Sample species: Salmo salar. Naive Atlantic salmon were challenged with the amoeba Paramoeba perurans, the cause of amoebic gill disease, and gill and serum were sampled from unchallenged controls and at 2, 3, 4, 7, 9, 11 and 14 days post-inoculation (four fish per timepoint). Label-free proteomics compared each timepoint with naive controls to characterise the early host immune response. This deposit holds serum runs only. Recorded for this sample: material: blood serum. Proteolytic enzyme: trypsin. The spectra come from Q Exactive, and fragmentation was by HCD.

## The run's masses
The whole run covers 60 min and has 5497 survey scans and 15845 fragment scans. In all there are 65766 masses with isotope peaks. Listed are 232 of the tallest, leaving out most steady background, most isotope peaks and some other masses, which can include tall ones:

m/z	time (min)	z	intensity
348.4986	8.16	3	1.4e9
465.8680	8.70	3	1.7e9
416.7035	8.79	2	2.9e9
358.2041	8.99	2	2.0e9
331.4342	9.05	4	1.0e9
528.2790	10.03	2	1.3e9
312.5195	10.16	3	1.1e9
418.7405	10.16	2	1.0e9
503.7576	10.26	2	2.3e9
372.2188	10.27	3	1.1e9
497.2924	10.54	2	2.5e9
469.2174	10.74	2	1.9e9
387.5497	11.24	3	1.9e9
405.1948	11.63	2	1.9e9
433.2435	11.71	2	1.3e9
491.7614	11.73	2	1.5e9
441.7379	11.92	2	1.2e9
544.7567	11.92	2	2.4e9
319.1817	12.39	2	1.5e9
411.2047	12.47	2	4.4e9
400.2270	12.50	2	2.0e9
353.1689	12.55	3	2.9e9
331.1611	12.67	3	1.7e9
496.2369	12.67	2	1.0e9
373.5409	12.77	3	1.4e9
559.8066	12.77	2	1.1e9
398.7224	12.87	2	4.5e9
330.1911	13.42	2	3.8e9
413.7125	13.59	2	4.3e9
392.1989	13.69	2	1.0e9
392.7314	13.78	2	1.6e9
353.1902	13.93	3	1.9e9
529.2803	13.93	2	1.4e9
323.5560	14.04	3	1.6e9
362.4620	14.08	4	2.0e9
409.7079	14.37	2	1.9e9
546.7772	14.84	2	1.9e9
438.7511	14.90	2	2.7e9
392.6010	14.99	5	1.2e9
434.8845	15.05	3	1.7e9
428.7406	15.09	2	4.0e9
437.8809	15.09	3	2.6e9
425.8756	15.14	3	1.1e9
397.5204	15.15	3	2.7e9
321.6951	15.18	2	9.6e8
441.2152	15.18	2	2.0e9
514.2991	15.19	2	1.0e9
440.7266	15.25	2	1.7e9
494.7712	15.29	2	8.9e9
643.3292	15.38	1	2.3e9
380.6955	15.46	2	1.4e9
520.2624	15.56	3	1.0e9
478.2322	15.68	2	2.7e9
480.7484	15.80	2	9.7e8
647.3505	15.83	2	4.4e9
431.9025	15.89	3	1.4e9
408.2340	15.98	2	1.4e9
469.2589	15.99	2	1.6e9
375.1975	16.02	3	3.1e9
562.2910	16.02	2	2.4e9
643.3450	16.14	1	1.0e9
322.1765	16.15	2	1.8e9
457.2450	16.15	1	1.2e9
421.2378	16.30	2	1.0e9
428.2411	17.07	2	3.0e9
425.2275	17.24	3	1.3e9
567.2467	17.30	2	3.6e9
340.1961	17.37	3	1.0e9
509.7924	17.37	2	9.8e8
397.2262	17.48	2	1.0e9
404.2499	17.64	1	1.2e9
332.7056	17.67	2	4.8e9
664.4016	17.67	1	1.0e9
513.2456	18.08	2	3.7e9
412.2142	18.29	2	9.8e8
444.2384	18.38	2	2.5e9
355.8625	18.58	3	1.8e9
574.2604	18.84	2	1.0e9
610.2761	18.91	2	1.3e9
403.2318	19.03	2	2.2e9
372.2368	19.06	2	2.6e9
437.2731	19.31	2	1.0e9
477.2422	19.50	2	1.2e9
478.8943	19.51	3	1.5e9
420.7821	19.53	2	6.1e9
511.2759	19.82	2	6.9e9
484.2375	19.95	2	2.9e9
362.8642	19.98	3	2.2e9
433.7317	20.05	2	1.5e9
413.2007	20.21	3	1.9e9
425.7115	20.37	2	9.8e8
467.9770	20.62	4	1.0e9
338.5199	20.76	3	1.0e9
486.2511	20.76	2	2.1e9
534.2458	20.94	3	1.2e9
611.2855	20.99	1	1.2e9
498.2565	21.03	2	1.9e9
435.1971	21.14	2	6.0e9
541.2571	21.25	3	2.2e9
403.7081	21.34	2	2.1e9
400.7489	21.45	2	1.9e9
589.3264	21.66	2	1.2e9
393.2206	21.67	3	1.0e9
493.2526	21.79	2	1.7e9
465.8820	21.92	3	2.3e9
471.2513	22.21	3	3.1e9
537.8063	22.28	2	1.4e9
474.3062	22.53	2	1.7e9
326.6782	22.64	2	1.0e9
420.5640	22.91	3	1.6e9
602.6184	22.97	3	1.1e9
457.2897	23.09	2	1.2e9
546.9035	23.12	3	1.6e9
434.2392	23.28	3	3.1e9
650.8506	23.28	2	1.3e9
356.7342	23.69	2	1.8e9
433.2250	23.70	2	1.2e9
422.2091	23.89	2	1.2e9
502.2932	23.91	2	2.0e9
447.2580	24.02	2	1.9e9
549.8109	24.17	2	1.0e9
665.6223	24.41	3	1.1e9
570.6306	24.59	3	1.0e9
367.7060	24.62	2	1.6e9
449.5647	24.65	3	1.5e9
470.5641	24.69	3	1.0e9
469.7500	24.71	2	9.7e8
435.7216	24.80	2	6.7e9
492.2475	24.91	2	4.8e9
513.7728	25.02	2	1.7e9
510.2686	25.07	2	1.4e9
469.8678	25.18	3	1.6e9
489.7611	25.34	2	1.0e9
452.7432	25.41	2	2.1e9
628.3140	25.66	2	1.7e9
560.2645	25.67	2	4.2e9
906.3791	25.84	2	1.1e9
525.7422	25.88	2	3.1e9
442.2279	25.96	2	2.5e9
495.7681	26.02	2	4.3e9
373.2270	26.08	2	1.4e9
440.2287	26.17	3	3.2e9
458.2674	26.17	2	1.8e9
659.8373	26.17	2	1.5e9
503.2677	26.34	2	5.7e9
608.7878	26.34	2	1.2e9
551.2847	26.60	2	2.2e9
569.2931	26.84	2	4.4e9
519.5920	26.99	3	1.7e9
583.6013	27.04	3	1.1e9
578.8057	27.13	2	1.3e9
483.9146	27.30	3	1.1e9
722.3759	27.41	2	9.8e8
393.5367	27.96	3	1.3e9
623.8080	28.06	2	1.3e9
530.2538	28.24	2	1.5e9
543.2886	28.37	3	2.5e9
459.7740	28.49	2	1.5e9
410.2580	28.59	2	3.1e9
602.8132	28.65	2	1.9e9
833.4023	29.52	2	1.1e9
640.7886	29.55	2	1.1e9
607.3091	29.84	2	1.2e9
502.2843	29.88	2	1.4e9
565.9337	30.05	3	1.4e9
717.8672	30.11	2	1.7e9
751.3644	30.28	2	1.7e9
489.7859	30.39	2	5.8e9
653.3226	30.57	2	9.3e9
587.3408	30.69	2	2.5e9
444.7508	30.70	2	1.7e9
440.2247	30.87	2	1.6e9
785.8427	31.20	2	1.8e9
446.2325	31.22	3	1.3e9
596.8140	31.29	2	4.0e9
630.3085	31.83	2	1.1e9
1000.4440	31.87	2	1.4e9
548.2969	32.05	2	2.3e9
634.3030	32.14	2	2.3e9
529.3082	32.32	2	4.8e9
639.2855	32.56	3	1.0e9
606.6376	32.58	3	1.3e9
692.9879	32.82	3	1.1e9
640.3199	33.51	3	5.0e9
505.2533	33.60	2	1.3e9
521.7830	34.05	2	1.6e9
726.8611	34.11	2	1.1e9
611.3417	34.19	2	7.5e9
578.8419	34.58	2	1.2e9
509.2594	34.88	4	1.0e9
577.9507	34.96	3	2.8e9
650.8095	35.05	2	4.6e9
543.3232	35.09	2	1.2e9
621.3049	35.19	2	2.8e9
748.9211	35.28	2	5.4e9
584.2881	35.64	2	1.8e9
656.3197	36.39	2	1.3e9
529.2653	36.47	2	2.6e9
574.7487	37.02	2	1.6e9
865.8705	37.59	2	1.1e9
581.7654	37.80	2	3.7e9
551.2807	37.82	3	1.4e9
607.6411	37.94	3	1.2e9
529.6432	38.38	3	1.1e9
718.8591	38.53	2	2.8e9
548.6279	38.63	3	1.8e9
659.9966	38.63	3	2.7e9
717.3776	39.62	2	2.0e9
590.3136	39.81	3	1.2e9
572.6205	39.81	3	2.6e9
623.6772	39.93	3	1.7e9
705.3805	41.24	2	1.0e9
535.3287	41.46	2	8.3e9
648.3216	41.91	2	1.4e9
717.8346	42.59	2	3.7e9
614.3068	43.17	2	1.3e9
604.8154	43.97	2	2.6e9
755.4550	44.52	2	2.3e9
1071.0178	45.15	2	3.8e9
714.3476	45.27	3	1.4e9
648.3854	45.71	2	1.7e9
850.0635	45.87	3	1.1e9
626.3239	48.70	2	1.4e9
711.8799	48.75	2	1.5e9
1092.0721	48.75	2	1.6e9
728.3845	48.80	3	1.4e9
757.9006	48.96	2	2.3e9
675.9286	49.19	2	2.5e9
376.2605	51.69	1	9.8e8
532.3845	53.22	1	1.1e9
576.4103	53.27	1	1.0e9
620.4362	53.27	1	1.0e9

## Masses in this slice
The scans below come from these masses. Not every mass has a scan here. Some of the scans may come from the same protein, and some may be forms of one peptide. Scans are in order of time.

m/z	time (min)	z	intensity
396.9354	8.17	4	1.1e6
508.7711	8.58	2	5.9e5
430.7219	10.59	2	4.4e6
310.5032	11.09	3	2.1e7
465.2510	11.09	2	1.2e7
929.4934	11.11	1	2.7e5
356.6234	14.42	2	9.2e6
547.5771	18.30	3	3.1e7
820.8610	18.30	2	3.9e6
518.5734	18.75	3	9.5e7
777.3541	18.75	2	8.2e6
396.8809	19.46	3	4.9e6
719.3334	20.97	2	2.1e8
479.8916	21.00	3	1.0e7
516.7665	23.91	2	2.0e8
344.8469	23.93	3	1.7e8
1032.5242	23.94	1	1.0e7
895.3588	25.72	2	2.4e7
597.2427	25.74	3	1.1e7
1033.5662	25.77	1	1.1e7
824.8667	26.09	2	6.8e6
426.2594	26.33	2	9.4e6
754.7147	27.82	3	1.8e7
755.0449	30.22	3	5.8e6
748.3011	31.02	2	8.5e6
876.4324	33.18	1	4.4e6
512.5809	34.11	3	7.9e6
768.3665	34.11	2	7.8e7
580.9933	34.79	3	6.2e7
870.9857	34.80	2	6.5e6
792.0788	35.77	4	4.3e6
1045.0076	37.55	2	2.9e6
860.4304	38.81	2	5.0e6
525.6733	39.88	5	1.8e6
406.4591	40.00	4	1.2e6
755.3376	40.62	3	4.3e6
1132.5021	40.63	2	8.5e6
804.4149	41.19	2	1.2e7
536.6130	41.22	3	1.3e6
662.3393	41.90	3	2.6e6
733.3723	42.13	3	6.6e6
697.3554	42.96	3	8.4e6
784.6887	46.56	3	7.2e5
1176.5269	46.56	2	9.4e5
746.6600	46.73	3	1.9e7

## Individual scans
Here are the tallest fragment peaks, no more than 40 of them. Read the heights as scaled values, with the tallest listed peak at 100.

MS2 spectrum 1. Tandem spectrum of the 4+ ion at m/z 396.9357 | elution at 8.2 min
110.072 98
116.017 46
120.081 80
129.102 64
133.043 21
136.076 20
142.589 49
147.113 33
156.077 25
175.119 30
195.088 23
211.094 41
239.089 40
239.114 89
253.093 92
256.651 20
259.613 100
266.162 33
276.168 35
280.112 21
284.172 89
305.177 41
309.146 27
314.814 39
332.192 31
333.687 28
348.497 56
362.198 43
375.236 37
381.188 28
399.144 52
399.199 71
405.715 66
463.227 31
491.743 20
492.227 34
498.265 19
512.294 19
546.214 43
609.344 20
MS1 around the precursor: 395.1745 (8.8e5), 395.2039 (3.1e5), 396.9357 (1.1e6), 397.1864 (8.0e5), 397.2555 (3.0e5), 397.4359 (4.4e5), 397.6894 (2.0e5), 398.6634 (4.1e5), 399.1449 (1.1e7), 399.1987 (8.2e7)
What each peak is: 110.07 (immonium H), 405.72 (y8(2+)), 362.20 (y7(2+)), 305.18 (y5(2+)), 375.24 (y3), 276.17 (y2), 463.23 (y9(2+)), 175.12 (y1), 333.69 (y6(2+)), 133.04 (immonium C(cam)), 256.65 (y4(2+)), 491.74 (y10(2+)), 609.34 (y5), 512.29 (y4)
Top hit: KDAC(+57.02)QGDSGGPHVTR, probability 99%

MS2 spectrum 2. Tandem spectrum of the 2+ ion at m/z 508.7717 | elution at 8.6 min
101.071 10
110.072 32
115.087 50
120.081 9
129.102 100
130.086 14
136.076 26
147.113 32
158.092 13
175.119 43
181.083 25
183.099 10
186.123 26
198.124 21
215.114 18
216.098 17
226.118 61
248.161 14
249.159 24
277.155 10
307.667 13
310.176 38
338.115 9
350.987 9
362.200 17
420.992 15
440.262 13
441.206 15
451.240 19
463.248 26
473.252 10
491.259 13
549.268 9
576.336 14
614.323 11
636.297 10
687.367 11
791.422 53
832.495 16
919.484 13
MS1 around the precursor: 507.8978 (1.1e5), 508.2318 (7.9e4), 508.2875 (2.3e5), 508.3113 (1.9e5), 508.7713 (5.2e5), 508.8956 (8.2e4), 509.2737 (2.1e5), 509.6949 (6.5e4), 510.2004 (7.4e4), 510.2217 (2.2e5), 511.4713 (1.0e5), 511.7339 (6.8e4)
What each peak is: 129.10 (y1-H2O), 226.12 (b2), 791.42 (y7), 147.11 (y1), 463.25 (y4), 198.12 (a2), 451.24 (y8-H2O(2+)), 362.20 (y3), 441.21 (b4), 130.09 (y1-NH3), 248.16 (y2), 576.34 (y5), 919.48 (y8), 687.37 (y6-NH3), 101.07 (immonium Q)
Top hit: PQSQLTNTK, probability 99%

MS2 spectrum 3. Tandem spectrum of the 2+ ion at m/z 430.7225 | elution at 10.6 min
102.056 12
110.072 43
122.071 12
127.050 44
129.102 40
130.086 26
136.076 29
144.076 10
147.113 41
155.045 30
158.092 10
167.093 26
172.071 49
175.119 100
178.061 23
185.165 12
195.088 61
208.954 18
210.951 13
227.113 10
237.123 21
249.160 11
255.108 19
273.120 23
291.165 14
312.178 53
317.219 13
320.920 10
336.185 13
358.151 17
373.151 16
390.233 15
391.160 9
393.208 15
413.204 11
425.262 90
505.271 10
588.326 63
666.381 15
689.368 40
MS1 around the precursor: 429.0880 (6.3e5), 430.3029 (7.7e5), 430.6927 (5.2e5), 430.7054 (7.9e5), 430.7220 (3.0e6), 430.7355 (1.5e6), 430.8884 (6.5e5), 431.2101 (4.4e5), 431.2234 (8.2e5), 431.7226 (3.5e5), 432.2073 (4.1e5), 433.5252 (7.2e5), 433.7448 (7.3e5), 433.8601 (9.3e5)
What each peak is: 175.12 (y1), 425.26 (y3), 588.33 (y4), 312.18 (y2), 172.07 (b2), 110.07 (immonium H), 689.37 (y5), 155.05 (b2-NH3), 136.08 (immonium Y), 273.12 (b3), 255.11 (b3-H2O), 393.21 (y6-H2O(2+)), 336.19 (y5-H2O(2+)), 158.09 (y1-NH3), 144.08 (a2)
Top hit: GNTYLHR, probability 99%
Probably co-isolated: GHYIVGSK, 2+, precursor 430.74. Ions: 147.11 (y1), 195.09 (b2), 291.17 (y3), 358.15 (b3), 390.23 (y4), 666.38 (y6)

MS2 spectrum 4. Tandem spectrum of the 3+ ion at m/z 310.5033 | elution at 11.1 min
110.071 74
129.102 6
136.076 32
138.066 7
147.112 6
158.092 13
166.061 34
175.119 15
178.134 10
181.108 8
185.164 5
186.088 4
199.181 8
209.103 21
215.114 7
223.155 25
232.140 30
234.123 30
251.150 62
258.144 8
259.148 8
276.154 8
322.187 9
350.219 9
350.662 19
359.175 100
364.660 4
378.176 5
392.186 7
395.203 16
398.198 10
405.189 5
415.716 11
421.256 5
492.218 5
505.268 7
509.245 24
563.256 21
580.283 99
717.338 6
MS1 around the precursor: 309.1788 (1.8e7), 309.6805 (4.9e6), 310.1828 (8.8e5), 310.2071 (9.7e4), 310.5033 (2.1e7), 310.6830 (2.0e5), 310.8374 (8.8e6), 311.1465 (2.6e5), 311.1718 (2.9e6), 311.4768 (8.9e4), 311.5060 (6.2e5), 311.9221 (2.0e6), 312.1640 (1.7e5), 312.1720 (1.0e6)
What each peak is: 359.18 (y6(2+)), 580.28 (y5), 110.07 (immonium H), 251.15 (internal-LH), 136.08 (immonium Y), 232.14 (y2), 223.16 (internal-LH-CO), 509.25 (y4), 563.26 (y5-NH3), 209.10 (internal-HA), 350.66 (y6-NH3(2+)), 395.20 (y3), 175.12 (y1), 158.09 (y1-NH3), 415.72 (y7(2+)), 350.22 (b3), 322.19 (internal-LHA), 181.11 (internal-HA-CO), 259.15 (b5-H2O(2+)), 215.11 (y2-NH3), 717.34 (y6), 378.18 (y3-NH3), 492.22 (y4-NH3), 421.26 (b4), 185.16 (a2), 186.09 (internal-AN)
Top hit: VLHANYGR, probability 99%

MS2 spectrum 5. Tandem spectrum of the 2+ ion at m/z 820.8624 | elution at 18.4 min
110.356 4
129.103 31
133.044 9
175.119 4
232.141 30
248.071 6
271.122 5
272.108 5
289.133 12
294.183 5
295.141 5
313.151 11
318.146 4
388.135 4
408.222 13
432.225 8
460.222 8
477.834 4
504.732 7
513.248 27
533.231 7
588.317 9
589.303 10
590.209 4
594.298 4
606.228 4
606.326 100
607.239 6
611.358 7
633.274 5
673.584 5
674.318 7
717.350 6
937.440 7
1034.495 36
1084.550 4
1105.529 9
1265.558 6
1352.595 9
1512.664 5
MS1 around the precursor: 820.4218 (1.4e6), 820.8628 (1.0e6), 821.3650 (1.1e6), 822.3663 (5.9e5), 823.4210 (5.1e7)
What each peak is: 1034.50 (y10), 232.14 (y2), 289.13 (b2), 1352.60 (y13), 1105.53 (y11), 133.04 (immonium C(cam)), 460.22 (y9-H2O(2+)), 533.23 (y5), 937.44 (y9), 607.24 (b5), 1265.56 (y12), 717.35 (y7), 272.11 (b2-NH3), 271.12 (b2-H2O), 175.12 (y1), 590.21 (b5-NH3), 318.15 (internal-PGY)
Top hit: KC(+57.02)SC(+57.02)APGYALGEDGR, probability 99%

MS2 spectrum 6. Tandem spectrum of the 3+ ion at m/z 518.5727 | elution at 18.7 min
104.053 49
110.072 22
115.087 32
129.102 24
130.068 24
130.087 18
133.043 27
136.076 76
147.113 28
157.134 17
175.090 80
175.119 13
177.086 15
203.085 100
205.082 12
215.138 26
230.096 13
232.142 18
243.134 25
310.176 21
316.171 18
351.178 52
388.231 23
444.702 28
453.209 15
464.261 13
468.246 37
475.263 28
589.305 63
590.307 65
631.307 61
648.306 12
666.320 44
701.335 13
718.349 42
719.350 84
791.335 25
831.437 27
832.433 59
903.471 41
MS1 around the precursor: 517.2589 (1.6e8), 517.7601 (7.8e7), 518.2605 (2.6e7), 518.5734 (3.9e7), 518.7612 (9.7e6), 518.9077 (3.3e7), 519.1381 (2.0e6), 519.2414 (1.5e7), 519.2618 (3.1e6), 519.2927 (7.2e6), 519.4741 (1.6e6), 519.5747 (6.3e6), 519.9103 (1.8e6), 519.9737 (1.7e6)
What each peak is: 136.08 (immonium Y), 631.31 (y5), 351.18 (b3), 666.32 (b6), 468.25 (y4), 147.11 (y1), 444.70 (y7(2+)), 133.04 (immonium C(cam)), 791.34 (y6), 129.10 (y1-H2O), 110.07 (immonium H), 310.18 (y2), 130.09 (y1-NH3), 453.21 (internal-HISD), 464.26 (b4), 648.31 (b6-H2O)
Top hit: VNHISDPC(+57.02)YGTYK, probability 99%

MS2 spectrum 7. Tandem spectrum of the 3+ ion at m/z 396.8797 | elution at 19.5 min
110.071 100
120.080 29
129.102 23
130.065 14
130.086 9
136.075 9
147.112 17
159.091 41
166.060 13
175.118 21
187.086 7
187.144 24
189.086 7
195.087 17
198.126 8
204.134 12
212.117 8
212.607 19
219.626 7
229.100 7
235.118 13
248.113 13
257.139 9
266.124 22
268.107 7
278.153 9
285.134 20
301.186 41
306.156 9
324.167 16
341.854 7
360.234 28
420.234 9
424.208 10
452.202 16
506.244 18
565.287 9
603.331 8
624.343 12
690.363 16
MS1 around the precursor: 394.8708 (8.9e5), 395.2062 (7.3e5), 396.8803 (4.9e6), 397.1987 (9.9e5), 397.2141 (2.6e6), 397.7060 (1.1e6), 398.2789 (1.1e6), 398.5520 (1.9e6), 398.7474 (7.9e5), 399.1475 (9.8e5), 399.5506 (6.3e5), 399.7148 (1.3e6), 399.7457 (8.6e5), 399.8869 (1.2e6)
What each peak is: 110.07 (immonium H), 159.09 (immonium W), 120.08 (immonium F), 360.23 (y3), 175.12 (y1), 285.13 (b2), 690.36 (y6), 257.14 (a2), 603.33 (y5)
Top hit: FHTLSGWGKR, probability 99%

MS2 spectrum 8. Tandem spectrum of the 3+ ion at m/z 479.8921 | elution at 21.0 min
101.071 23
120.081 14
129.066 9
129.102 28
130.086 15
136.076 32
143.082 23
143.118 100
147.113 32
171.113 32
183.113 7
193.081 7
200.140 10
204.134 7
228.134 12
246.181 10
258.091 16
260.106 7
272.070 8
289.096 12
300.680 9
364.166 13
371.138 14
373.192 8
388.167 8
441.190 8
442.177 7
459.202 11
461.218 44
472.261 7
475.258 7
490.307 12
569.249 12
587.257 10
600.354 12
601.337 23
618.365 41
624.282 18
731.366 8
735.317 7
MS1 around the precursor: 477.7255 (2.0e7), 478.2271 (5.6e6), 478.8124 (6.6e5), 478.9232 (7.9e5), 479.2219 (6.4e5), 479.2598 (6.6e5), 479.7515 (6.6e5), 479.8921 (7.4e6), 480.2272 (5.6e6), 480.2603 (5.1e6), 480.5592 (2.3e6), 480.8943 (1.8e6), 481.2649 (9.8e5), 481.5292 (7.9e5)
What each peak is: 143.12 (internal-VA-CO), 461.22 (y4), 136.08 (immonium Y), 147.11 (y1), 171.11 (internal-VA), 129.10 (y1-H2O), 101.07 (a1), 624.28 (y5), 258.09 (internal-PC(+57.02)), 130.09 (y1-NH3), 371.14 (b3-NH3), 364.17 (y3), 289.10 (b2), 228.13 (internal-QV), 569.25 (b5-H2O), 459.20 (b4), 200.14 (internal-QV-CO), 587.26 (b5), 272.07 (b2-NH3), 441.19 (b4-H2O), 388.17 (b3), 204.13 (y2), 442.18 (b4-NH3), 260.11 (internal-C(+57.02)V), 735.32 (y6-NH3)
Top hit: QC(+57.02)VAQVQYPC(+57.02)GK, probability 99%

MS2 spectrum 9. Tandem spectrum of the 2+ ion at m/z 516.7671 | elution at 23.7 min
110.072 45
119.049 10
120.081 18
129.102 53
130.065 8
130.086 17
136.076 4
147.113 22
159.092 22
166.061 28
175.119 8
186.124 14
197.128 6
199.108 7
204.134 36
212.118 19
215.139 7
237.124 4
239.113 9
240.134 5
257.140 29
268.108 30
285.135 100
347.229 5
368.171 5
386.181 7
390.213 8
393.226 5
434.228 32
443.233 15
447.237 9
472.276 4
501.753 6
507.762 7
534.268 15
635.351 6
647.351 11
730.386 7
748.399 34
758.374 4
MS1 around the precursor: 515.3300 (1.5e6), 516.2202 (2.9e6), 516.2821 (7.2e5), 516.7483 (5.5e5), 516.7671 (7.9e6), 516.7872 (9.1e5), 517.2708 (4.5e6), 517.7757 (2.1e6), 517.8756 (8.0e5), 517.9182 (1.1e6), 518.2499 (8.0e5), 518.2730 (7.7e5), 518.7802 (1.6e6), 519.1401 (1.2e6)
Relative to scan 7, this peptide measures about 156.10 Da lighter. Shared peaks include that scan's b2. Moved by the same mass: that scan's y3 to 204.13 (y2 here), y5 to 447.24 (y4 here), y6 to 534.27 (y5 here).
What each peak is: 285.14 (b2), 129.10 (y1-H2O), 110.07 (immonium H), 204.13 (y2), 748.40 (y7), 434.23 (y8-H2O(2+)), 257.14 (a2), 159.09 (immonium W), 147.11 (y1), 120.08 (immonium F), 130.09 (y1-NH3), 443.23 (y8(2+)), 534.27 (y5), 186.12 (y2-H2O), 647.35 (y6), 239.11 (internal-HT), 447.24 (y4), 390.21 (y3), 507.76 (precursor-H2O(2+)), 215.14 (internal-TL), 386.18 (b3), 730.39 (y7-H2O), 197.13 (internal-TL-H2O), 368.17 (b3-H2O)
Top hit: FHTLSGWGK, probability 99%

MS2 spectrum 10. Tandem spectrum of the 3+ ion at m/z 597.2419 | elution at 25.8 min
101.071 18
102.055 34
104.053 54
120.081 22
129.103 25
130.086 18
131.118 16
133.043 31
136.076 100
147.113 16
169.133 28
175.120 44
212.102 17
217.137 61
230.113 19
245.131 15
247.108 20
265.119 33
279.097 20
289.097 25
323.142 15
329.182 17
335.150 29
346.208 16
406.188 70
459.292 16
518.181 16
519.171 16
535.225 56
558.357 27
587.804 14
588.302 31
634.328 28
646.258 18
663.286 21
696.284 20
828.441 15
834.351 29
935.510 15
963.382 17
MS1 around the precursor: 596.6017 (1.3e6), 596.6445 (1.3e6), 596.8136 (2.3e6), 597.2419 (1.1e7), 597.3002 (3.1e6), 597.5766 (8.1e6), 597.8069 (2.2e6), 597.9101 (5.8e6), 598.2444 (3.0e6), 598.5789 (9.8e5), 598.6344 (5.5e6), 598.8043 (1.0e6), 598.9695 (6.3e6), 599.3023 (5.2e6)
What each peak is: 136.08 (immonium Y), 406.19 (y3), 217.14 (a2), 535.23 (y4), 104.05 (immonium M), 175.12 (y1), 102.06 (immonium E), 133.04 (immonium C(cam)), 834.35 (y7), 335.15 (y2), 289.10 (internal-C(+57.02)AG), 663.29 (y5), 696.28 (b6), 646.26 (y5-NH3), 101.07 (immonium Q), 963.38 (y8), 323.14 (y5-H2O(2+)), 245.13 (b2)
Top hit: MLC(+57.02)AGYMEGNQEAC(+57.02)R, probability 99%

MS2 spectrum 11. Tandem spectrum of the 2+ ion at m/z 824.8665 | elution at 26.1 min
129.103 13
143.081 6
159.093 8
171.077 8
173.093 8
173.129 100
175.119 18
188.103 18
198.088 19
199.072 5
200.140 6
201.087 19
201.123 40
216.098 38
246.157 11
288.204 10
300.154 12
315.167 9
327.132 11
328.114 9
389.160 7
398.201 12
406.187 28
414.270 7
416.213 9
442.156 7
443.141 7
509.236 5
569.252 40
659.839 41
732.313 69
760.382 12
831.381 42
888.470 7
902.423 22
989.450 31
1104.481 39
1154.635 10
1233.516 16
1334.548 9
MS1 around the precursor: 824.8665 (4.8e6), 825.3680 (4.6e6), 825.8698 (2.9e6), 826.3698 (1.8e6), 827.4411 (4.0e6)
What each peak is: 173.13 (a2), 732.31 (y5), 831.38 (y6), 569.25 (y4), 201.12 (b2), 1104.48 (y9), 216.10 (internal-NT), 989.45 (y8), 406.19 (y3), 902.42 (y7), 198.09 (internal-NT-H2O), 188.10 (internal-NT-CO), 175.12 (y1), 1233.52 (y10), 398.20 (b4-H2O), 327.13 (internal-YY), 246.16 (y2), 416.21 (b4), 315.17 (b3), 389.16 (y3-NH3)
Top hit: SLNTEDSAVYYC(+57.02)AR, probability 75% / another sequence or form, probability 25%

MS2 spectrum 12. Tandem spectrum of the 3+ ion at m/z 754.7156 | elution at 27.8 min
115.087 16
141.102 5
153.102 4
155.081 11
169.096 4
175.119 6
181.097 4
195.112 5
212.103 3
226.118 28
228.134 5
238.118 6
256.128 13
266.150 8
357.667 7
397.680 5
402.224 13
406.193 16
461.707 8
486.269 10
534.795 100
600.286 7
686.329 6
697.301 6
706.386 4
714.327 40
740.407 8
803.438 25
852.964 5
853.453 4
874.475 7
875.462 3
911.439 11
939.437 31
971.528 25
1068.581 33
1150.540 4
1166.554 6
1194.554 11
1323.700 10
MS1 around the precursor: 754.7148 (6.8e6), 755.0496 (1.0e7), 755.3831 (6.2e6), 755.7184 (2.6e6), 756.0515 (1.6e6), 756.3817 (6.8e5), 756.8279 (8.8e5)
What each peak is: 534.80 (y10(2+)), 714.33 (b7), 1068.58 (y10), 939.44 (b9), 226.12 (internal-PQ), 971.53 (y9), 803.44 (y7), 406.19 (b8(2+)), 256.13 (internal-PGT), 402.22 (y7(2+)), 911.44 (a9), 1194.55 (b12), 155.08 (internal-PG), 486.27 (y9(2+)), 1323.70 (y13), 266.15 (internal-PPA), 461.71 (b9-NH3(2+)), 600.29 (b6), 357.67 (b7(2+)), 874.48 (y8), 697.30 (b7-NH3), 175.12 (y1), 686.33 (a7), 238.12 (internal-PGT-H2O), 195.11 (internal-PP), 397.68 (b8-NH3(2+)), 141.10 (internal-PA-CO), 169.10 (internal-PA), 706.39 (y6), 212.10 (internal-NP)
Top hit: RTNGGNNPQPGTPPAPSSPFLR, probability 90%

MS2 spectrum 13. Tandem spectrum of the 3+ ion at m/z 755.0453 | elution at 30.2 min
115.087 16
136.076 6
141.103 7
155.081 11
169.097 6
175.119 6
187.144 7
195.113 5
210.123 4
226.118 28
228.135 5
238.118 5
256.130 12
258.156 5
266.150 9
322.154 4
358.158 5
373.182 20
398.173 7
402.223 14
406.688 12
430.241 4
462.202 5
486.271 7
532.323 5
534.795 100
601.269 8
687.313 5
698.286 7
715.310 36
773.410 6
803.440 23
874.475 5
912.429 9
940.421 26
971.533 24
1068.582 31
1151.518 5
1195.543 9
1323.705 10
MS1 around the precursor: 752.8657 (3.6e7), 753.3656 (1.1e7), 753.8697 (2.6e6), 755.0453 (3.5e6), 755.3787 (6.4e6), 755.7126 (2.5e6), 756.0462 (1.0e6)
Relative to scan 12, this peptide measures about 0.99 Da heavier. Shared peaks include that scan's y7, y7(2+), y8, y9, y9(2+), y10, y10(2+) and y13. Shifted by that mass, divided by the ion's charge: that scan's b6 to 601.27, b7 to 715.31, b7(2+) to 358.16, b8(2+) to 406.69, b9 to 940.42.
What each peak is: 534.80 (y10(2+)), 715.31 (b7), 1068.58 (y10), 226.12 (internal-PQ), 940.42 (b9), 971.53 (y9), 803.44 (y7), 373.18 (b3), 402.22 (y7(2+)), 406.69 (b8(2+)), 256.13 (internal-PGT), 155.08 (internal-PG), 1323.71 (y13), 266.15 (internal-PPA), 1195.54 (b12), 912.43 (a9), 601.27 (b6), 486.27 (y9(2+)), 698.29 (b7-NH3), 398.17 (b8-NH3(2+)), 141.10 (internal-PA-CO), 175.12 (y1), 169.10 (internal-PA), 258.16 (b2), 358.16 (b7(2+)), 195.11 (internal-PP), 462.20 (b9-NH3(2+)), 532.32 (y4), 238.12 (internal-PGT-H2O), 687.31 (a7), 874.48 (y8)
Top hit: RTN(+0.98)GGNNPQPGTPPAPSSPFLR, probability 95%

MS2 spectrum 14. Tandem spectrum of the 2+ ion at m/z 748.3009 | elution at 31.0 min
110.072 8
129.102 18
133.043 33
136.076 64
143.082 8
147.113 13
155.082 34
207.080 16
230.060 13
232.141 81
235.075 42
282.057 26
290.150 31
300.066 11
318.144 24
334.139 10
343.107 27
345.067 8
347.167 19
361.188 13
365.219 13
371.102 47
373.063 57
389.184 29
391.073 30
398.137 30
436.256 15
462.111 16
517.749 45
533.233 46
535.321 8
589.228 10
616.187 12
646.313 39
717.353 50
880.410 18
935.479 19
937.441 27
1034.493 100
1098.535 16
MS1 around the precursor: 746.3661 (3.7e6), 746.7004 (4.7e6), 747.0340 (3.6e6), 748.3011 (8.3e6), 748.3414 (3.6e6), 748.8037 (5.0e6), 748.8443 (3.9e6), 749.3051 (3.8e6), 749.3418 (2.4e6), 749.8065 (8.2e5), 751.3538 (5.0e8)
Against scan 5, the neutral mass is about 145.12 Da lighter. Shared peaks include that scan's y2, y5, y7, y9 and y10. Moved by the same mass: that scan's b5 to 462.11 (b4 here).
What each peak is: 1034.49 (y10), 232.14 (y2), 136.08 (immonium Y), 373.06 (b3-H2O), 717.35 (y7), 533.23 (y5), 517.75 (y10(2+)), 646.31 (y6), 155.08 (internal-PG), 133.04 (immonium C(cam)), 391.07 (b3), 389.18 (internal-APGY), 937.44 (y9), 318.14 (internal-PGY), 347.17 (y3), 880.41 (y8), 462.11 (b4), 616.19 (b6)
Top hit: C(+39.99)SC(+57.02)APGYALGEDGR, probability 75% / another sequence or form, probability 25%

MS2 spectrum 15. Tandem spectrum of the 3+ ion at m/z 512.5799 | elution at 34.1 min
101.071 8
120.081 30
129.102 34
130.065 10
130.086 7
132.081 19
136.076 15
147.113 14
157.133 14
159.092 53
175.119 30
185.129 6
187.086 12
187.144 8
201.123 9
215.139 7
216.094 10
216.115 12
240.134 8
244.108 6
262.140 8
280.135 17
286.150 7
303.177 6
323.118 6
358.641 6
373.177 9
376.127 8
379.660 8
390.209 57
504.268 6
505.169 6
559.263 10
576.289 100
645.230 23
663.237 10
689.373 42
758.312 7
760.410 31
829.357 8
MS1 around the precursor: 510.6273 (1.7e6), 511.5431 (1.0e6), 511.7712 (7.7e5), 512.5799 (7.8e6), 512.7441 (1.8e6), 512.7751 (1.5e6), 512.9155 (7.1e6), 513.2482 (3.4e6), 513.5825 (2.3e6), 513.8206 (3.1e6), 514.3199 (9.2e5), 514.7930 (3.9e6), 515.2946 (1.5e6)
What each peak is: 576.29 (y4), 390.21 (y3), 159.09 (immonium W), 689.37 (y5), 760.41 (y6), 175.12 (y1), 645.23 (b6-H2O), 280.14 (y4-NH3(2+)), 157.13 (internal-LA-CO), 663.24 (b6), 559.26 (y4-NH3), 829.36 (b8-H2O), 101.07 (immonium Q), 187.14 (internal-TL-CO), 376.13 (b3), 215.14 (internal-TL), 758.31 (b7-H2O), 286.15 (y2-NH3), 303.18 (y2), 185.13 (internal-LA), 505.17 (b4)
Top hit: C(+57.02)SQEGTLALWSQR, probability 99%

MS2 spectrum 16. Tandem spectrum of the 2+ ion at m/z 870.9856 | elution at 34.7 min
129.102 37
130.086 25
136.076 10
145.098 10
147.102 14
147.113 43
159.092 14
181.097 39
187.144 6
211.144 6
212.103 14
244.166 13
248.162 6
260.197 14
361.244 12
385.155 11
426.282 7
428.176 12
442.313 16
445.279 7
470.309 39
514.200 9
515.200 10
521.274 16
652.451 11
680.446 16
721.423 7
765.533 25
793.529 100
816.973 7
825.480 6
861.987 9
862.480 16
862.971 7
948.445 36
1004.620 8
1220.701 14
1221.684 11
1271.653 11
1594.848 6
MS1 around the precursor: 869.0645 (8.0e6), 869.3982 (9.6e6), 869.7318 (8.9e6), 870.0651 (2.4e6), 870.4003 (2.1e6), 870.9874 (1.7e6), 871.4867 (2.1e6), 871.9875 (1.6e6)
What each peak is: 793.53 (b7), 147.11 (y1), 470.31 (b4), 129.10 (y1-H2O), 948.45 (y8), 130.09 (y1-NH3), 765.53 (a7), 521.27 (y4), 680.45 (b6), 862.48 (precursor-NH3(2+)), 442.31 (a4), 1220.70 (b11), 260.20 (y2), 212.10 (internal-PN), 428.18 (internal-PNSE), 361.24 (y3), 652.45 (a6), 861.99 (precursor-H2O(2+)), 1004.62 (b9), 211.14 (internal-PI), 1594.85 (b14)
Top hit: RLTVPILPNSEC(+57.02)TLK, probability 99%

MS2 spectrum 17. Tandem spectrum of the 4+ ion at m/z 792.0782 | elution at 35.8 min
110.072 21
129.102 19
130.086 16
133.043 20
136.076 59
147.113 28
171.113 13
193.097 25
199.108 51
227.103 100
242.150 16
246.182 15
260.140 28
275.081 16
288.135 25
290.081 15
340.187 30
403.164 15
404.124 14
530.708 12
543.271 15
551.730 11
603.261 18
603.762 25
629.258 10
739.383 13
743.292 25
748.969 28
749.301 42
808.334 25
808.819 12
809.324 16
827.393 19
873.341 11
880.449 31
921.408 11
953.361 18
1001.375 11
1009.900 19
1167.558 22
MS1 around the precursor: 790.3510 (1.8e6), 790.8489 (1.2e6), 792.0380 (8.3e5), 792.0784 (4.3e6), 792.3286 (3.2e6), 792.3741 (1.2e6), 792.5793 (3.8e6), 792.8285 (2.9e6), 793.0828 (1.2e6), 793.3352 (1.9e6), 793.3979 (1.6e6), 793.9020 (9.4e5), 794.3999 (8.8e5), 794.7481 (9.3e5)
What each peak is: 136.08 (immonium Y), 749.30 (y18(3+) M+1), 340.19 (internal-IPE), 147.11 (y1), 748.97 (y18(3+)), 808.33 (b7), 743.29 (y12-NH3(2+)), 193.10 (a2), 110.07 (immonium H), 133.04 (immonium C(cam)), 1009.90 (y16(2+)), 129.10 (y1-H2O), 827.39 (y6), 953.36 (y15(2+)), 809.32 (y13(2+) M+1), 130.09 (y1-NH3), 403.16 (internal-C(+57.02)EI), 543.27 (y4), 246.18 (y2), 404.12 (internal-NC(+57.02)E), 808.82 (y13(2+)), 873.34 (y14(2+)), 921.41 (b8), 1001.38 (y16-NH3(2+)), 551.73 (y8(2+)), 629.26 (internal-PELC(+57.02)E)
Top hit: GYNC(+57.02)EIAIPELC(+57.02)ENNNGDC(+57.02)DHFC(+57.02)HVK, probability 90%

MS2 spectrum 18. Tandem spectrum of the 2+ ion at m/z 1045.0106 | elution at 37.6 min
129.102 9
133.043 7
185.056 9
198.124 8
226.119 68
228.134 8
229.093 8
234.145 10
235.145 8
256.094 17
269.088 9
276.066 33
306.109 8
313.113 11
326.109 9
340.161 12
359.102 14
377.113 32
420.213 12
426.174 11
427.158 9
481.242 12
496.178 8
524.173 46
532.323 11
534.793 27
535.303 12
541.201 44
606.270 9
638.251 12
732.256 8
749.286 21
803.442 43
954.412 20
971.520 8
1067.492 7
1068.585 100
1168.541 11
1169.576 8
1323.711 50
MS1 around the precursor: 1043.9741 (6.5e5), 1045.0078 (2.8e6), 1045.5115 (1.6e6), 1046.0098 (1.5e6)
Against scan 12, the neutral mass is about 173.12 Da lighter. The peaks in common include scan 12's y7, y9, y10, y10(2+) and y13. Moved by the same mass: scan 12's b6 to 427.16 (b5 here), b7 to 541.20 (b6 here).
What each peak is: 1068.59 (y10), 226.12 (internal-PQ), 1323.71 (y13), 524.17 (b6-NH3), 541.20 (b6), 803.44 (y7), 534.79 (y10(2+)), 749.29 (b8-NH3), 256.09 (b3), 638.25 (b7), 340.16 (internal-NPQ), 481.24 (internal-PQPGT), 532.32 (y4), 313.11 (b4), 326.11 (internal-N(-17.03)GGN), 427.16 (b5), 198.12 (internal-PQ-CO), 229.09 (internal-NN), 971.52 (y9)
Top hit: TN(-17.03)GGNNPQPGTPPAPSSPFLR, probability 60% / TNGGNN(-17.03)PQPGTPPAPSSPFLR, probability 10% / another sequence or form, probability 30%
Localization is not certain.

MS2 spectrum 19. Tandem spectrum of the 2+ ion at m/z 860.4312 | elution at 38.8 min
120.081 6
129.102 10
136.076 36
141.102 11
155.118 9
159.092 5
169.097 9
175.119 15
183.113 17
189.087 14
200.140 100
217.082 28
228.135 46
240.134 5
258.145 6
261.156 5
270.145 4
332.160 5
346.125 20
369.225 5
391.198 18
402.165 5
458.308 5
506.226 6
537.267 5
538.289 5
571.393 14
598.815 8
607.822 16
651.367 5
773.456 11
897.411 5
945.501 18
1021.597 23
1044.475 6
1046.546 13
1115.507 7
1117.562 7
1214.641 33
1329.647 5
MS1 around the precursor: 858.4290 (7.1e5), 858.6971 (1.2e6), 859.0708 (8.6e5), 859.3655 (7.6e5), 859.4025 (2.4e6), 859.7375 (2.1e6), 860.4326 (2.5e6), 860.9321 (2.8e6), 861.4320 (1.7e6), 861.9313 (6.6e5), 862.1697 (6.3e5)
What each peak is: 200.14 (a2), 228.14 (b2), 136.08 (immonium Y), 1214.64 (y12), 391.20 (b3), 945.50 (y9), 607.82 (y12(2+)), 175.12 (y1), 571.39 (y5), 1046.55 (y10), 141.10 (internal-PA-CO), 773.46 (y7), 169.10 (internal-PA), 598.82 (y12-H2O(2+)), 506.23 (b4), 458.31 (y4), 270.15 (internal-PAT)
Top hit: NLYDPATGDSDIALVR, probability 99%

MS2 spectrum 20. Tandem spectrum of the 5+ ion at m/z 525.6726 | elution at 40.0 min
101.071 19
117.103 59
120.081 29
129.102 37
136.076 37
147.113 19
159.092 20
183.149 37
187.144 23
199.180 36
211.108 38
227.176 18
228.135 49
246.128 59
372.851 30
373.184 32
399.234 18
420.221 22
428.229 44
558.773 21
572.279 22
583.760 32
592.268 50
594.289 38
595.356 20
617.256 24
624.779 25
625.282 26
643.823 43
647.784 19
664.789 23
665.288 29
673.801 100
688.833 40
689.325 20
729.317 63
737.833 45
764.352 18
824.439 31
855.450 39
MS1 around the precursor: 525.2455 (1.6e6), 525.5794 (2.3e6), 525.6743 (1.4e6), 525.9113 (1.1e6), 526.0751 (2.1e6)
What each peak is: 428.23 (y7(2+)), 643.82 (b12(2+)), 855.45 (y7), 594.29 (b11(2+)), 129.10 (y1-H2O), 120.08 (immonium F), 558.77 (b10(2+)), 595.36 (b5), 147.11 (y1), 101.07 (immonium Q), 399.23 (b3)
Top hit: LREPVTLGPDAVPIC(+57.02)LPQQHFAK plus a calcium ion in place of two protons (+37.947 Da), site not determined, probability 40% / another sequence or form, probability 60%

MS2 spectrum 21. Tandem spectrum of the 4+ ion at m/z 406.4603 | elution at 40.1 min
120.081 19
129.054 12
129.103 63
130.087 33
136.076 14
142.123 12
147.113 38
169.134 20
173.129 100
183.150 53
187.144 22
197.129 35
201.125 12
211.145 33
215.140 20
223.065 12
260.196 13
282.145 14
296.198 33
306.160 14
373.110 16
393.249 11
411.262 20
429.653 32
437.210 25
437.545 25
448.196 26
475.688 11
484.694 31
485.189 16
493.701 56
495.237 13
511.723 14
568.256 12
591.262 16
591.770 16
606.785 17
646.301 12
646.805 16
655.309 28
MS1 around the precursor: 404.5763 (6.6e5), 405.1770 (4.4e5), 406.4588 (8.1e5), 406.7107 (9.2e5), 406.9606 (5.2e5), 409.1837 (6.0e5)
What each peak is: 173.13 (internal-TV-CO), 129.10 (y1-H2O), 493.70 (y8(2+)), 183.15 (internal-PI-CO), 147.11 (y1), 197.13 (b2-H2O), 130.09 (y1-NH3), 211.15 (internal-PI), 296.20 (b3-H2O), 484.69 (y8-H2O(2+)), 655.31 (y11(2+)), 187.14 (a2), 215.14 (b2), 411.26 (b4), 606.79 (y10(2+)), 485.19 (y8-NH3(2+)), 646.81 (y11-NH3(2+)), 260.20 (y2), 201.13 (internal-TV), 646.30 (y11-H2O(2+)), 393.25 (b4-H2O)
Top hit: LTVPILPNSEC(+57.02)TLK plus a potassium ion in place of a proton (+37.956 Da), site not determined, probability 40% / another sequence or form, probability 60%

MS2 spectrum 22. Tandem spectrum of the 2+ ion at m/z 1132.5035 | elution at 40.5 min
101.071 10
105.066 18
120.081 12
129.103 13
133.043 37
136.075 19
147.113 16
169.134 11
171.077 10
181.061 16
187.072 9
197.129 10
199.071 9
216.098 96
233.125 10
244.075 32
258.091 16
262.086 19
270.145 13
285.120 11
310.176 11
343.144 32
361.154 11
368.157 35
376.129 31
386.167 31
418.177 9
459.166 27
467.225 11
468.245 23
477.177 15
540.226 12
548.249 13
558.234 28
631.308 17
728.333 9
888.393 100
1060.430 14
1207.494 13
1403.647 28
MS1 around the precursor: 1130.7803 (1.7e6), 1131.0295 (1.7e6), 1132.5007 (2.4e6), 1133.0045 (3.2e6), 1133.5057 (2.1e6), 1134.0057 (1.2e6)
What each peak is: 888.39 (y7), 216.10 (b2), 133.04 (immonium C(cam)), 343.14 (internal-C(+57.02)TV-H2O), 244.08 (internal-C(+57.02)T-H2O), 376.13 (b3), 558.23 (b5-H2O), 459.17 (b4-H2O), 468.25 (y4), 136.08 (immonium Y), 262.09 (internal-C(+57.02)T), 631.31 (y5), 147.11 (y1), 258.09 (internal-PC(+57.02)), 477.18 (b4), 129.10 (y1-H2O), 120.08 (immonium F), 169.13 (internal-PV-CO), 361.15 (internal-C(+57.02)TV), 310.18 (y2), 197.13 (internal-PV), 101.07 (immonium Q), 418.18 (internal-C(+57.02)TVG), 728.33 (b7-H2O), 199.07 (b2-NH3)
Top hit: SQC(+57.02)TVGLDPVFGDPC(+57.02)YGTYK, probability 99%

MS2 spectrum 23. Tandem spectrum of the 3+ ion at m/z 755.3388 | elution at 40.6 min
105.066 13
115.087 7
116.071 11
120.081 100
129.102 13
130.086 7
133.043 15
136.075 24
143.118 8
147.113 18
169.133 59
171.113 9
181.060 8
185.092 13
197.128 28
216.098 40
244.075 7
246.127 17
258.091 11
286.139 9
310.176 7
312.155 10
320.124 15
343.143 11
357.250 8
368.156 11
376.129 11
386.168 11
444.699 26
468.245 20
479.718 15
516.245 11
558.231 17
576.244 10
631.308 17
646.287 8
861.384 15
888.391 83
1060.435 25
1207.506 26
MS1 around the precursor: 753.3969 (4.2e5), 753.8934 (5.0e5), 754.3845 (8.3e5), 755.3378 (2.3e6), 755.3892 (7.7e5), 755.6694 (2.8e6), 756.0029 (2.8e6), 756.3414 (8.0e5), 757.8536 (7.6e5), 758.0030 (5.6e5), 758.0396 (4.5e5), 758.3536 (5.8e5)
The same neutral mass as scan 22, at another charge and at about the same time. Recurring here: scan 22's b2, b3, y1, y2, y4, y5 and y7.
What each peak is: 120.08 (immonium F), 888.39 (y7), 169.13 (internal-PV-CO), 216.10 (b2), 197.13 (internal-PV), 444.70 (y7(2+)), 1207.51 (y10), 1060.44 (y9), 136.08 (immonium Y), 468.25 (y4), 147.11 (y1), 631.31 (y5), 558.23 (b5-H2O), 320.12 (internal-FGD), 861.38 (b8), 133.04 (immonium C(cam)), 129.10 (y1-H2O), 516.25 (internal-PVFGD), 376.13 (b3), 258.09 (internal-PC(+57.02)), 576.24 (b5), 312.16 (internal-DPV), 171.11 (internal-GL), 286.14 (internal-GLD), 143.12 (internal-GL-CO), 130.09 (y1-NH3), 310.18 (y2)
Top hit: SQC(+57.02)TVGLDPVFGDPC(+57.02)YGTYK, probability 99%

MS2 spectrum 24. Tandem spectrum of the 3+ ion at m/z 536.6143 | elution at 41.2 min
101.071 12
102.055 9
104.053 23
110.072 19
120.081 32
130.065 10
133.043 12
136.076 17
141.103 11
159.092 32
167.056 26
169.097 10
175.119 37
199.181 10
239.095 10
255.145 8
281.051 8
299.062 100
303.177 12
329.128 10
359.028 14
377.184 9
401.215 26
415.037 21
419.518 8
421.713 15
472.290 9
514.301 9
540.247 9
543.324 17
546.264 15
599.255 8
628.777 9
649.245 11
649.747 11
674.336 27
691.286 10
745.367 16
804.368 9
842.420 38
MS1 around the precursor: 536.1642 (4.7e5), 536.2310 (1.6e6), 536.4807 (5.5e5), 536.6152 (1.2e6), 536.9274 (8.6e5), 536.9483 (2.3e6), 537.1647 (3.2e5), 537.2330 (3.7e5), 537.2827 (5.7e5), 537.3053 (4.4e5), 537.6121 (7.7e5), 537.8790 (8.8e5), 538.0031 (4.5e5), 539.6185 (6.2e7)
What each peak is: 842.42 (y7), 175.12 (y1), 120.08 (immonium F), 674.34 (y5), 401.22 (y3), 136.08 (immonium Y), 745.37 (y6), 421.71 (y7(2+)), 133.04 (immonium C(cam)), 101.07 (immonium Q), 329.13 (internal-PAC(+57.02)), 514.30 (y4), 102.06 (immonium E), 377.18 (b3), 540.25 (b4)
Top hit: FTQYILPAC(+57.02)LPER, probability 99%

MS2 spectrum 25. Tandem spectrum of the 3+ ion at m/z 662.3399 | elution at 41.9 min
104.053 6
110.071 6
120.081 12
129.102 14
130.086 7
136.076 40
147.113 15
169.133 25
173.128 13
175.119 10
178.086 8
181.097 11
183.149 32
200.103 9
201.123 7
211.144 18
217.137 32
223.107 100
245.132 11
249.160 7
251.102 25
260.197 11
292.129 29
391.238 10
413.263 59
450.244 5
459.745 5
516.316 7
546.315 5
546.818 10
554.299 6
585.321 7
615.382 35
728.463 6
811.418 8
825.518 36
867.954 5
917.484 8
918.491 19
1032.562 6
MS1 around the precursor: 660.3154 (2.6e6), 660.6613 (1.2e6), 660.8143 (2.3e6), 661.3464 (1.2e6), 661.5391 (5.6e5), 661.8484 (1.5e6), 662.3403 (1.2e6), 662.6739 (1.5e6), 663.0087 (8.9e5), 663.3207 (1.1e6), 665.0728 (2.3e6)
What each peak is: 223.11 (a2), 136.08 (immonium Y), 251.10 (b2), 147.11 (y1), 129.10 (y1-H2O), 260.20 (y2), 391.24 (y3), 811.42 (y14(2+)), 585.32 (y10(2+)), 130.09 (y1-NH3), 104.05 (immonium M), 110.07 (immonium H), 867.95 (y15(2+))
Top hit: SYISTTYHNDISLVMLK, probability 90%

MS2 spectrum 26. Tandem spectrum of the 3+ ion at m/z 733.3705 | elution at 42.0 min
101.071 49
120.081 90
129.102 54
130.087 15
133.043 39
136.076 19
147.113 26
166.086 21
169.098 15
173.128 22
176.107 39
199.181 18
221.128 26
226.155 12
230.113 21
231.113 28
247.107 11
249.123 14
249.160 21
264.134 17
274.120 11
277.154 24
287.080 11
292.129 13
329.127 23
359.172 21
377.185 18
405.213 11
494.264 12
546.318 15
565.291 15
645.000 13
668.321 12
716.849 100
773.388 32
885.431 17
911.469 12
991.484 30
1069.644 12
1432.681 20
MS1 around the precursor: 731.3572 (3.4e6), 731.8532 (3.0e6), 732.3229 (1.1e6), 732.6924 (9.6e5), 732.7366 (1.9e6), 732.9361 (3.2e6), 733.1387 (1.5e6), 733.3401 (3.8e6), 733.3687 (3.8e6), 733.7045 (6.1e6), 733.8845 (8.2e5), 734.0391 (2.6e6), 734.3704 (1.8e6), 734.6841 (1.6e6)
Compared with scan 24, the neutral mass is about 590.27 Da heavier. Shared peaks include scan 24's b3. Moved by the same mass, divided by the ion's charge: scan 24's y3 to 991.48 (y8 here), y7 to 1432.68 (y12 here), y7(2+) to 716.85 (y12(2+) here).
What each peak is: 716.85 (y12(2+)), 120.08 (immonium F), 129.10 (y1-H2O), 101.07 (immonium Q), 133.04 (immonium C(cam)), 773.39 (y13(2+)), 991.48 (y8), 231.11 (b2-H2O), 147.11 (y1), 221.13 (a2), 277.15 (internal-YI), 329.13 (internal-PAC(+57.02)), 359.17 (b3-H2O), 249.16 (internal-YI-CO), 230.11 (internal-TQ), 1432.68 (y12), 136.08 (immonium Y), 377.19 (b3), 264.13 (internal-QY-CO), 130.09 (y1-NH3), 169.10 (internal-PA), 249.12 (b2), 292.13 (internal-QY), 668.32 (y11(2+)), 494.26 (y4), 911.47 (y15(2+)), 405.21 (internal-QYI), 274.12 (internal-C(+57.02)L)
Top hit: FTQYILPAC(+57.02)LPERDFAEK, probability 90%

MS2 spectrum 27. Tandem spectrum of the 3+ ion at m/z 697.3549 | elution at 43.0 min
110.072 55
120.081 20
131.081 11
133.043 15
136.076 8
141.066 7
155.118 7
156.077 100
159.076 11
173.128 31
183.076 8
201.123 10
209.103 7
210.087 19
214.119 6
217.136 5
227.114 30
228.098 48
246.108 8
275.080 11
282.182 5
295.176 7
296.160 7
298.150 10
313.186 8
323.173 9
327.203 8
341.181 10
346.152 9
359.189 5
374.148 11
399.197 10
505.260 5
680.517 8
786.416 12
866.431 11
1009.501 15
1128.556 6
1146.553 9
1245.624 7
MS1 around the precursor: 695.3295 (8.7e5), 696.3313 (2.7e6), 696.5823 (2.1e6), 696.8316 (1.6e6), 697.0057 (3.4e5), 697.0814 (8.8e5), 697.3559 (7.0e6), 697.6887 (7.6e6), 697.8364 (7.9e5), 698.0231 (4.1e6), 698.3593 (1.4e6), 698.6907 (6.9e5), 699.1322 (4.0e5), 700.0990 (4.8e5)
What each peak is: 156.08 (y1), 110.07 (immonium H), 228.10 (b3-H2O), 173.13 (internal-SL-CO), 227.11 (y2), 133.04 (immonium C(cam)), 1009.50 (y9), 786.42 (y15(2+)), 159.08 (b2), 275.08 (internal-C(+57.02)GG), 866.43 (y16(2+)), 374.15 (internal-C(+57.02)GGV), 131.08 (a2), 399.20 (y4), 201.12 (internal-SL), 298.15 (y3), 341.18 (b4-H2O), 1146.55 (y10), 246.11 (b3), 327.20 (internal-GGVI), 209.10 (y2-H2O), 141.07 (b2-H2O), 1245.62 (y11), 214.12 (internal-GGV), 1128.56 (y10-H2O), 505.26 (y9(2+)), 359.19 (b4)
Top hit: GTSLC(+57.02)GGVIVHPDWVITAAH, probability 99%

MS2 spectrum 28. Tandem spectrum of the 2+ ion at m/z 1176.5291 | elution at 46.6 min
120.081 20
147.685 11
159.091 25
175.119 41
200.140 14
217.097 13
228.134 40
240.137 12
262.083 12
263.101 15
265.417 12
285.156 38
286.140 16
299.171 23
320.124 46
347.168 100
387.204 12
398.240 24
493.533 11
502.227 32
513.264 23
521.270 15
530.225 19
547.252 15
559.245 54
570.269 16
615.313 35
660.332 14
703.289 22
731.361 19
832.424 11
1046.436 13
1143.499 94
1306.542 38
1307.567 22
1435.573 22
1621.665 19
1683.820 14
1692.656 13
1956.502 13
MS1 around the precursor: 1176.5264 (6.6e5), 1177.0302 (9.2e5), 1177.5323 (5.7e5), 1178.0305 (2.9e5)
What each peak is: 347.17 (y3), 1143.50 (y11), 559.25 (y5), 320.12 (b3), 175.12 (y1), 228.13 (internal-LN), 1306.54 (y12), 285.16 (internal-GLN), 159.09 (immonium W), 398.24 (internal-GLNL), 299.17 (internal-NLA), 703.29 (y7), 120.08 (immonium F), 731.36 (b7), 1621.67 (y14), 530.23 (b5-NH3), 286.14 (internal-DGL), 547.25 (b5), 263.10 (b2), 200.14 (internal-LN-CO), 660.33 (b6), 1046.44 (y10)
Top hit: FDGLNLAWEYPTQNGSPDGDR, probability 99%

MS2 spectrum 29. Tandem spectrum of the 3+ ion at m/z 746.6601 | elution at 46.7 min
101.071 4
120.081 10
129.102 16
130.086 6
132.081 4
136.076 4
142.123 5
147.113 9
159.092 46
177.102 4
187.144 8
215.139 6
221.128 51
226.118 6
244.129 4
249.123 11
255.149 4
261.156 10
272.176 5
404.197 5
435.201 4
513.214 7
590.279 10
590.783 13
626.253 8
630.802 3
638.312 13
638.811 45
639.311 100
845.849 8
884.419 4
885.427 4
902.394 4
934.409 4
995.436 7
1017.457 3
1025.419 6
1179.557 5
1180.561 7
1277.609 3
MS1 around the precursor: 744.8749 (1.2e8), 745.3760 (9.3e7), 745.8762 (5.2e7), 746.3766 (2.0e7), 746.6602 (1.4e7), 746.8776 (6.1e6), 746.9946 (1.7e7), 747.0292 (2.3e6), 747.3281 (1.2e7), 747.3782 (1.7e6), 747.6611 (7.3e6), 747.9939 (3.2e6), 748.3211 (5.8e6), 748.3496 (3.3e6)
What each peak is: no assignments
Top hit: not identified

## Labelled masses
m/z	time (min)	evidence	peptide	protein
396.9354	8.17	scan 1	KDAC(+57.02)QGDSGGPHVTR	f10
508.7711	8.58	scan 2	PQSQLTNTK	L-rhamnose-binding lectin CSL1 isoform X1 (A0A1S3SC33)
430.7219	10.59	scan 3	GNTYLHR	chitinase (A0A1S3LA77)
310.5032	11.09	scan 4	VLHANYGR	L-rhamnose-binding lectin CSL1 isoform X1 (A0A1S3SC33)
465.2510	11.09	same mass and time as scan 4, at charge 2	VLHANYGR	L-rhamnose-binding lectin CSL1 isoform X1 (A0A1S3SC33)
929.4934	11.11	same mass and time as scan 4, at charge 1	VLHANYGR	L-rhamnose-binding lectin CSL1 isoform X1 (A0A1S3SC33)
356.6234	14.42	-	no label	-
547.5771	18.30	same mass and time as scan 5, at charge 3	KC(+57.02)SC(+57.02)APGYALGEDGR	f7i
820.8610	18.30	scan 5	KC(+57.02)SC(+57.02)APGYALGEDGR	f7i
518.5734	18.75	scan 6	VNHISDPC(+57.02)YGTYK	L-rhamnose-binding lectin CSL1 isoform X1 (A0A1S3SC33)
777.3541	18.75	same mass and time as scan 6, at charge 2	VNHISDPC(+57.02)YGTYK	L-rhamnose-binding lectin CSL1 isoform X1 (A0A1S3SC33)
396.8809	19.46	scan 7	FHTLSGWGKR	f7i
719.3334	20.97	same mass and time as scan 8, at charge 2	QC(+57.02)VAQVQYPC(+57.02)GK	f7i
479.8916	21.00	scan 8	QC(+57.02)VAQVQYPC(+57.02)GK	f7i
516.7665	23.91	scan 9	FHTLSGWGK	f7i
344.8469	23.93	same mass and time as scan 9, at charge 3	FHTLSGWGK	f7i
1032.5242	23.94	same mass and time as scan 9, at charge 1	FHTLSGWGK	f7i
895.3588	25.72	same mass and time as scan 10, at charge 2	MLC(+57.02)AGYMEGNQEAC(+57.02)R	f7i
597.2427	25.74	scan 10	MLC(+57.02)AGYMEGNQEAC(+57.02)R	f7i
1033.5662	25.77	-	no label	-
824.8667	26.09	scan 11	SLNTEDSAVYYC(+57.02)AR (uncertain)	-
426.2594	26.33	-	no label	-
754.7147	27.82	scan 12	RTNGGNNPQPGTPPAPSSPFLR	f7i
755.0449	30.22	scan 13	RTN(+0.98)GGNNPQPGTPPAPSSPFLR	f7i
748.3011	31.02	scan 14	C(+39.99)SC(+57.02)APGYALGEDGR (uncertain)	f7i, if the peptide is right
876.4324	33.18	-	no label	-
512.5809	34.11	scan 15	C(+57.02)SQEGTLALWSQR	L-rhamnose-binding lectin CSL1 isoform X1 (A0A1S3SC33)
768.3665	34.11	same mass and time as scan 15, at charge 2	C(+57.02)SQEGTLALWSQR	L-rhamnose-binding lectin CSL1 isoform X1 (A0A1S3SC33)
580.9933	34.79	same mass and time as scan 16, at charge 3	RLTVPILPNSEC(+57.02)TLK	f7i
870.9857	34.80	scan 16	RLTVPILPNSEC(+57.02)TLK	f7i
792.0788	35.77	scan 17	GYNC(+57.02)EIAIPELC(+57.02)ENNNGDC(+57.02)DHFC(+57.02)HVK	f10
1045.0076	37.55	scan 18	TN(-17.03)GGNNPQPGTPPAPSSPFLR (uncertain)	f7i, if the peptide is right
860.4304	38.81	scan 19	NLYDPATGDSDIALVR	f7i
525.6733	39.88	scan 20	LREPVTLGPDAVPIC(+57.02)LPQQHFAK with a calcium ion in place of two protons (+37.947 Da); the site is not settled (only a guess)	f7i, if the peptide is right
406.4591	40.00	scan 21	LTVPILPNSEC(+57.02)TLK, carrying a potassium ion in place of a proton (+37.956 Da) at an undetermined site (only a guess)	f7i, if the peptide is right
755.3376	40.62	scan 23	SQC(+57.02)TVGLDPVFGDPC(+57.02)YGTYK	L-rhamnose-binding lectin CSL1 isoform X1 (A0A1S3SC33)
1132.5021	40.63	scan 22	SQC(+57.02)TVGLDPVFGDPC(+57.02)YGTYK	L-rhamnose-binding lectin CSL1 isoform X1 (A0A1S3SC33)
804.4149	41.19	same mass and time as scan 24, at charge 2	FTQYILPAC(+57.02)LPER	f10
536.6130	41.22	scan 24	FTQYILPAC(+57.02)LPER	f10
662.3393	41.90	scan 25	SYISTTYHNDISLVMLK	f10
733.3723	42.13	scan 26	FTQYILPAC(+57.02)LPERDFAEK	f10
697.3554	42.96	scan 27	GTSLC(+57.02)GGVIVHPDWVITAAH	f7i
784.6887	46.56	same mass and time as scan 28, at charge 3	FDGLNLAWEYPTQNGSPDGDR	chitinase (A0A1S3LA77)
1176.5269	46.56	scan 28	FDGLNLAWEYPTQNGSPDGDR	chitinase (A0A1S3LA77)
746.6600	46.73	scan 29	no label	-

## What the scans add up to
- Scans 1, 17, 24, 25 and 26: 5 peptides of coagulation factor Xa (f10, A0A1S3MXE9). These scans cover residues 115-140, 315-331, 336-353 and 414-428 of its 493 residues.
- Scans 2, 4, 6, 15, 22 and 23: 5 peptides of L-rhamnose-binding lectin CSL1 isoform X1 (LOC106608489, A0A1S3SC33). These scans cover residues 170-191, 204-216, 249-256 and 291-310 of its 325 residues.
- Scans 3 and 28: 2 peptides of chitinase (LOC106565309, A0A1S3LA77). These scans cover residues 133-153 and 432-438 of its 455 residues.
- Scans 5, 7, 8, 9, 10, 12, 13, 16, 19 and 27: 9 peptides of Coagulation factor VIIi (f7i, A0ABM3D8P3). These scans cover residues 147-173, 209-228, 266-281, 312-357 and 366-380 of its 480 residues. Scans 14, 18, 20 and 21 may belong here too.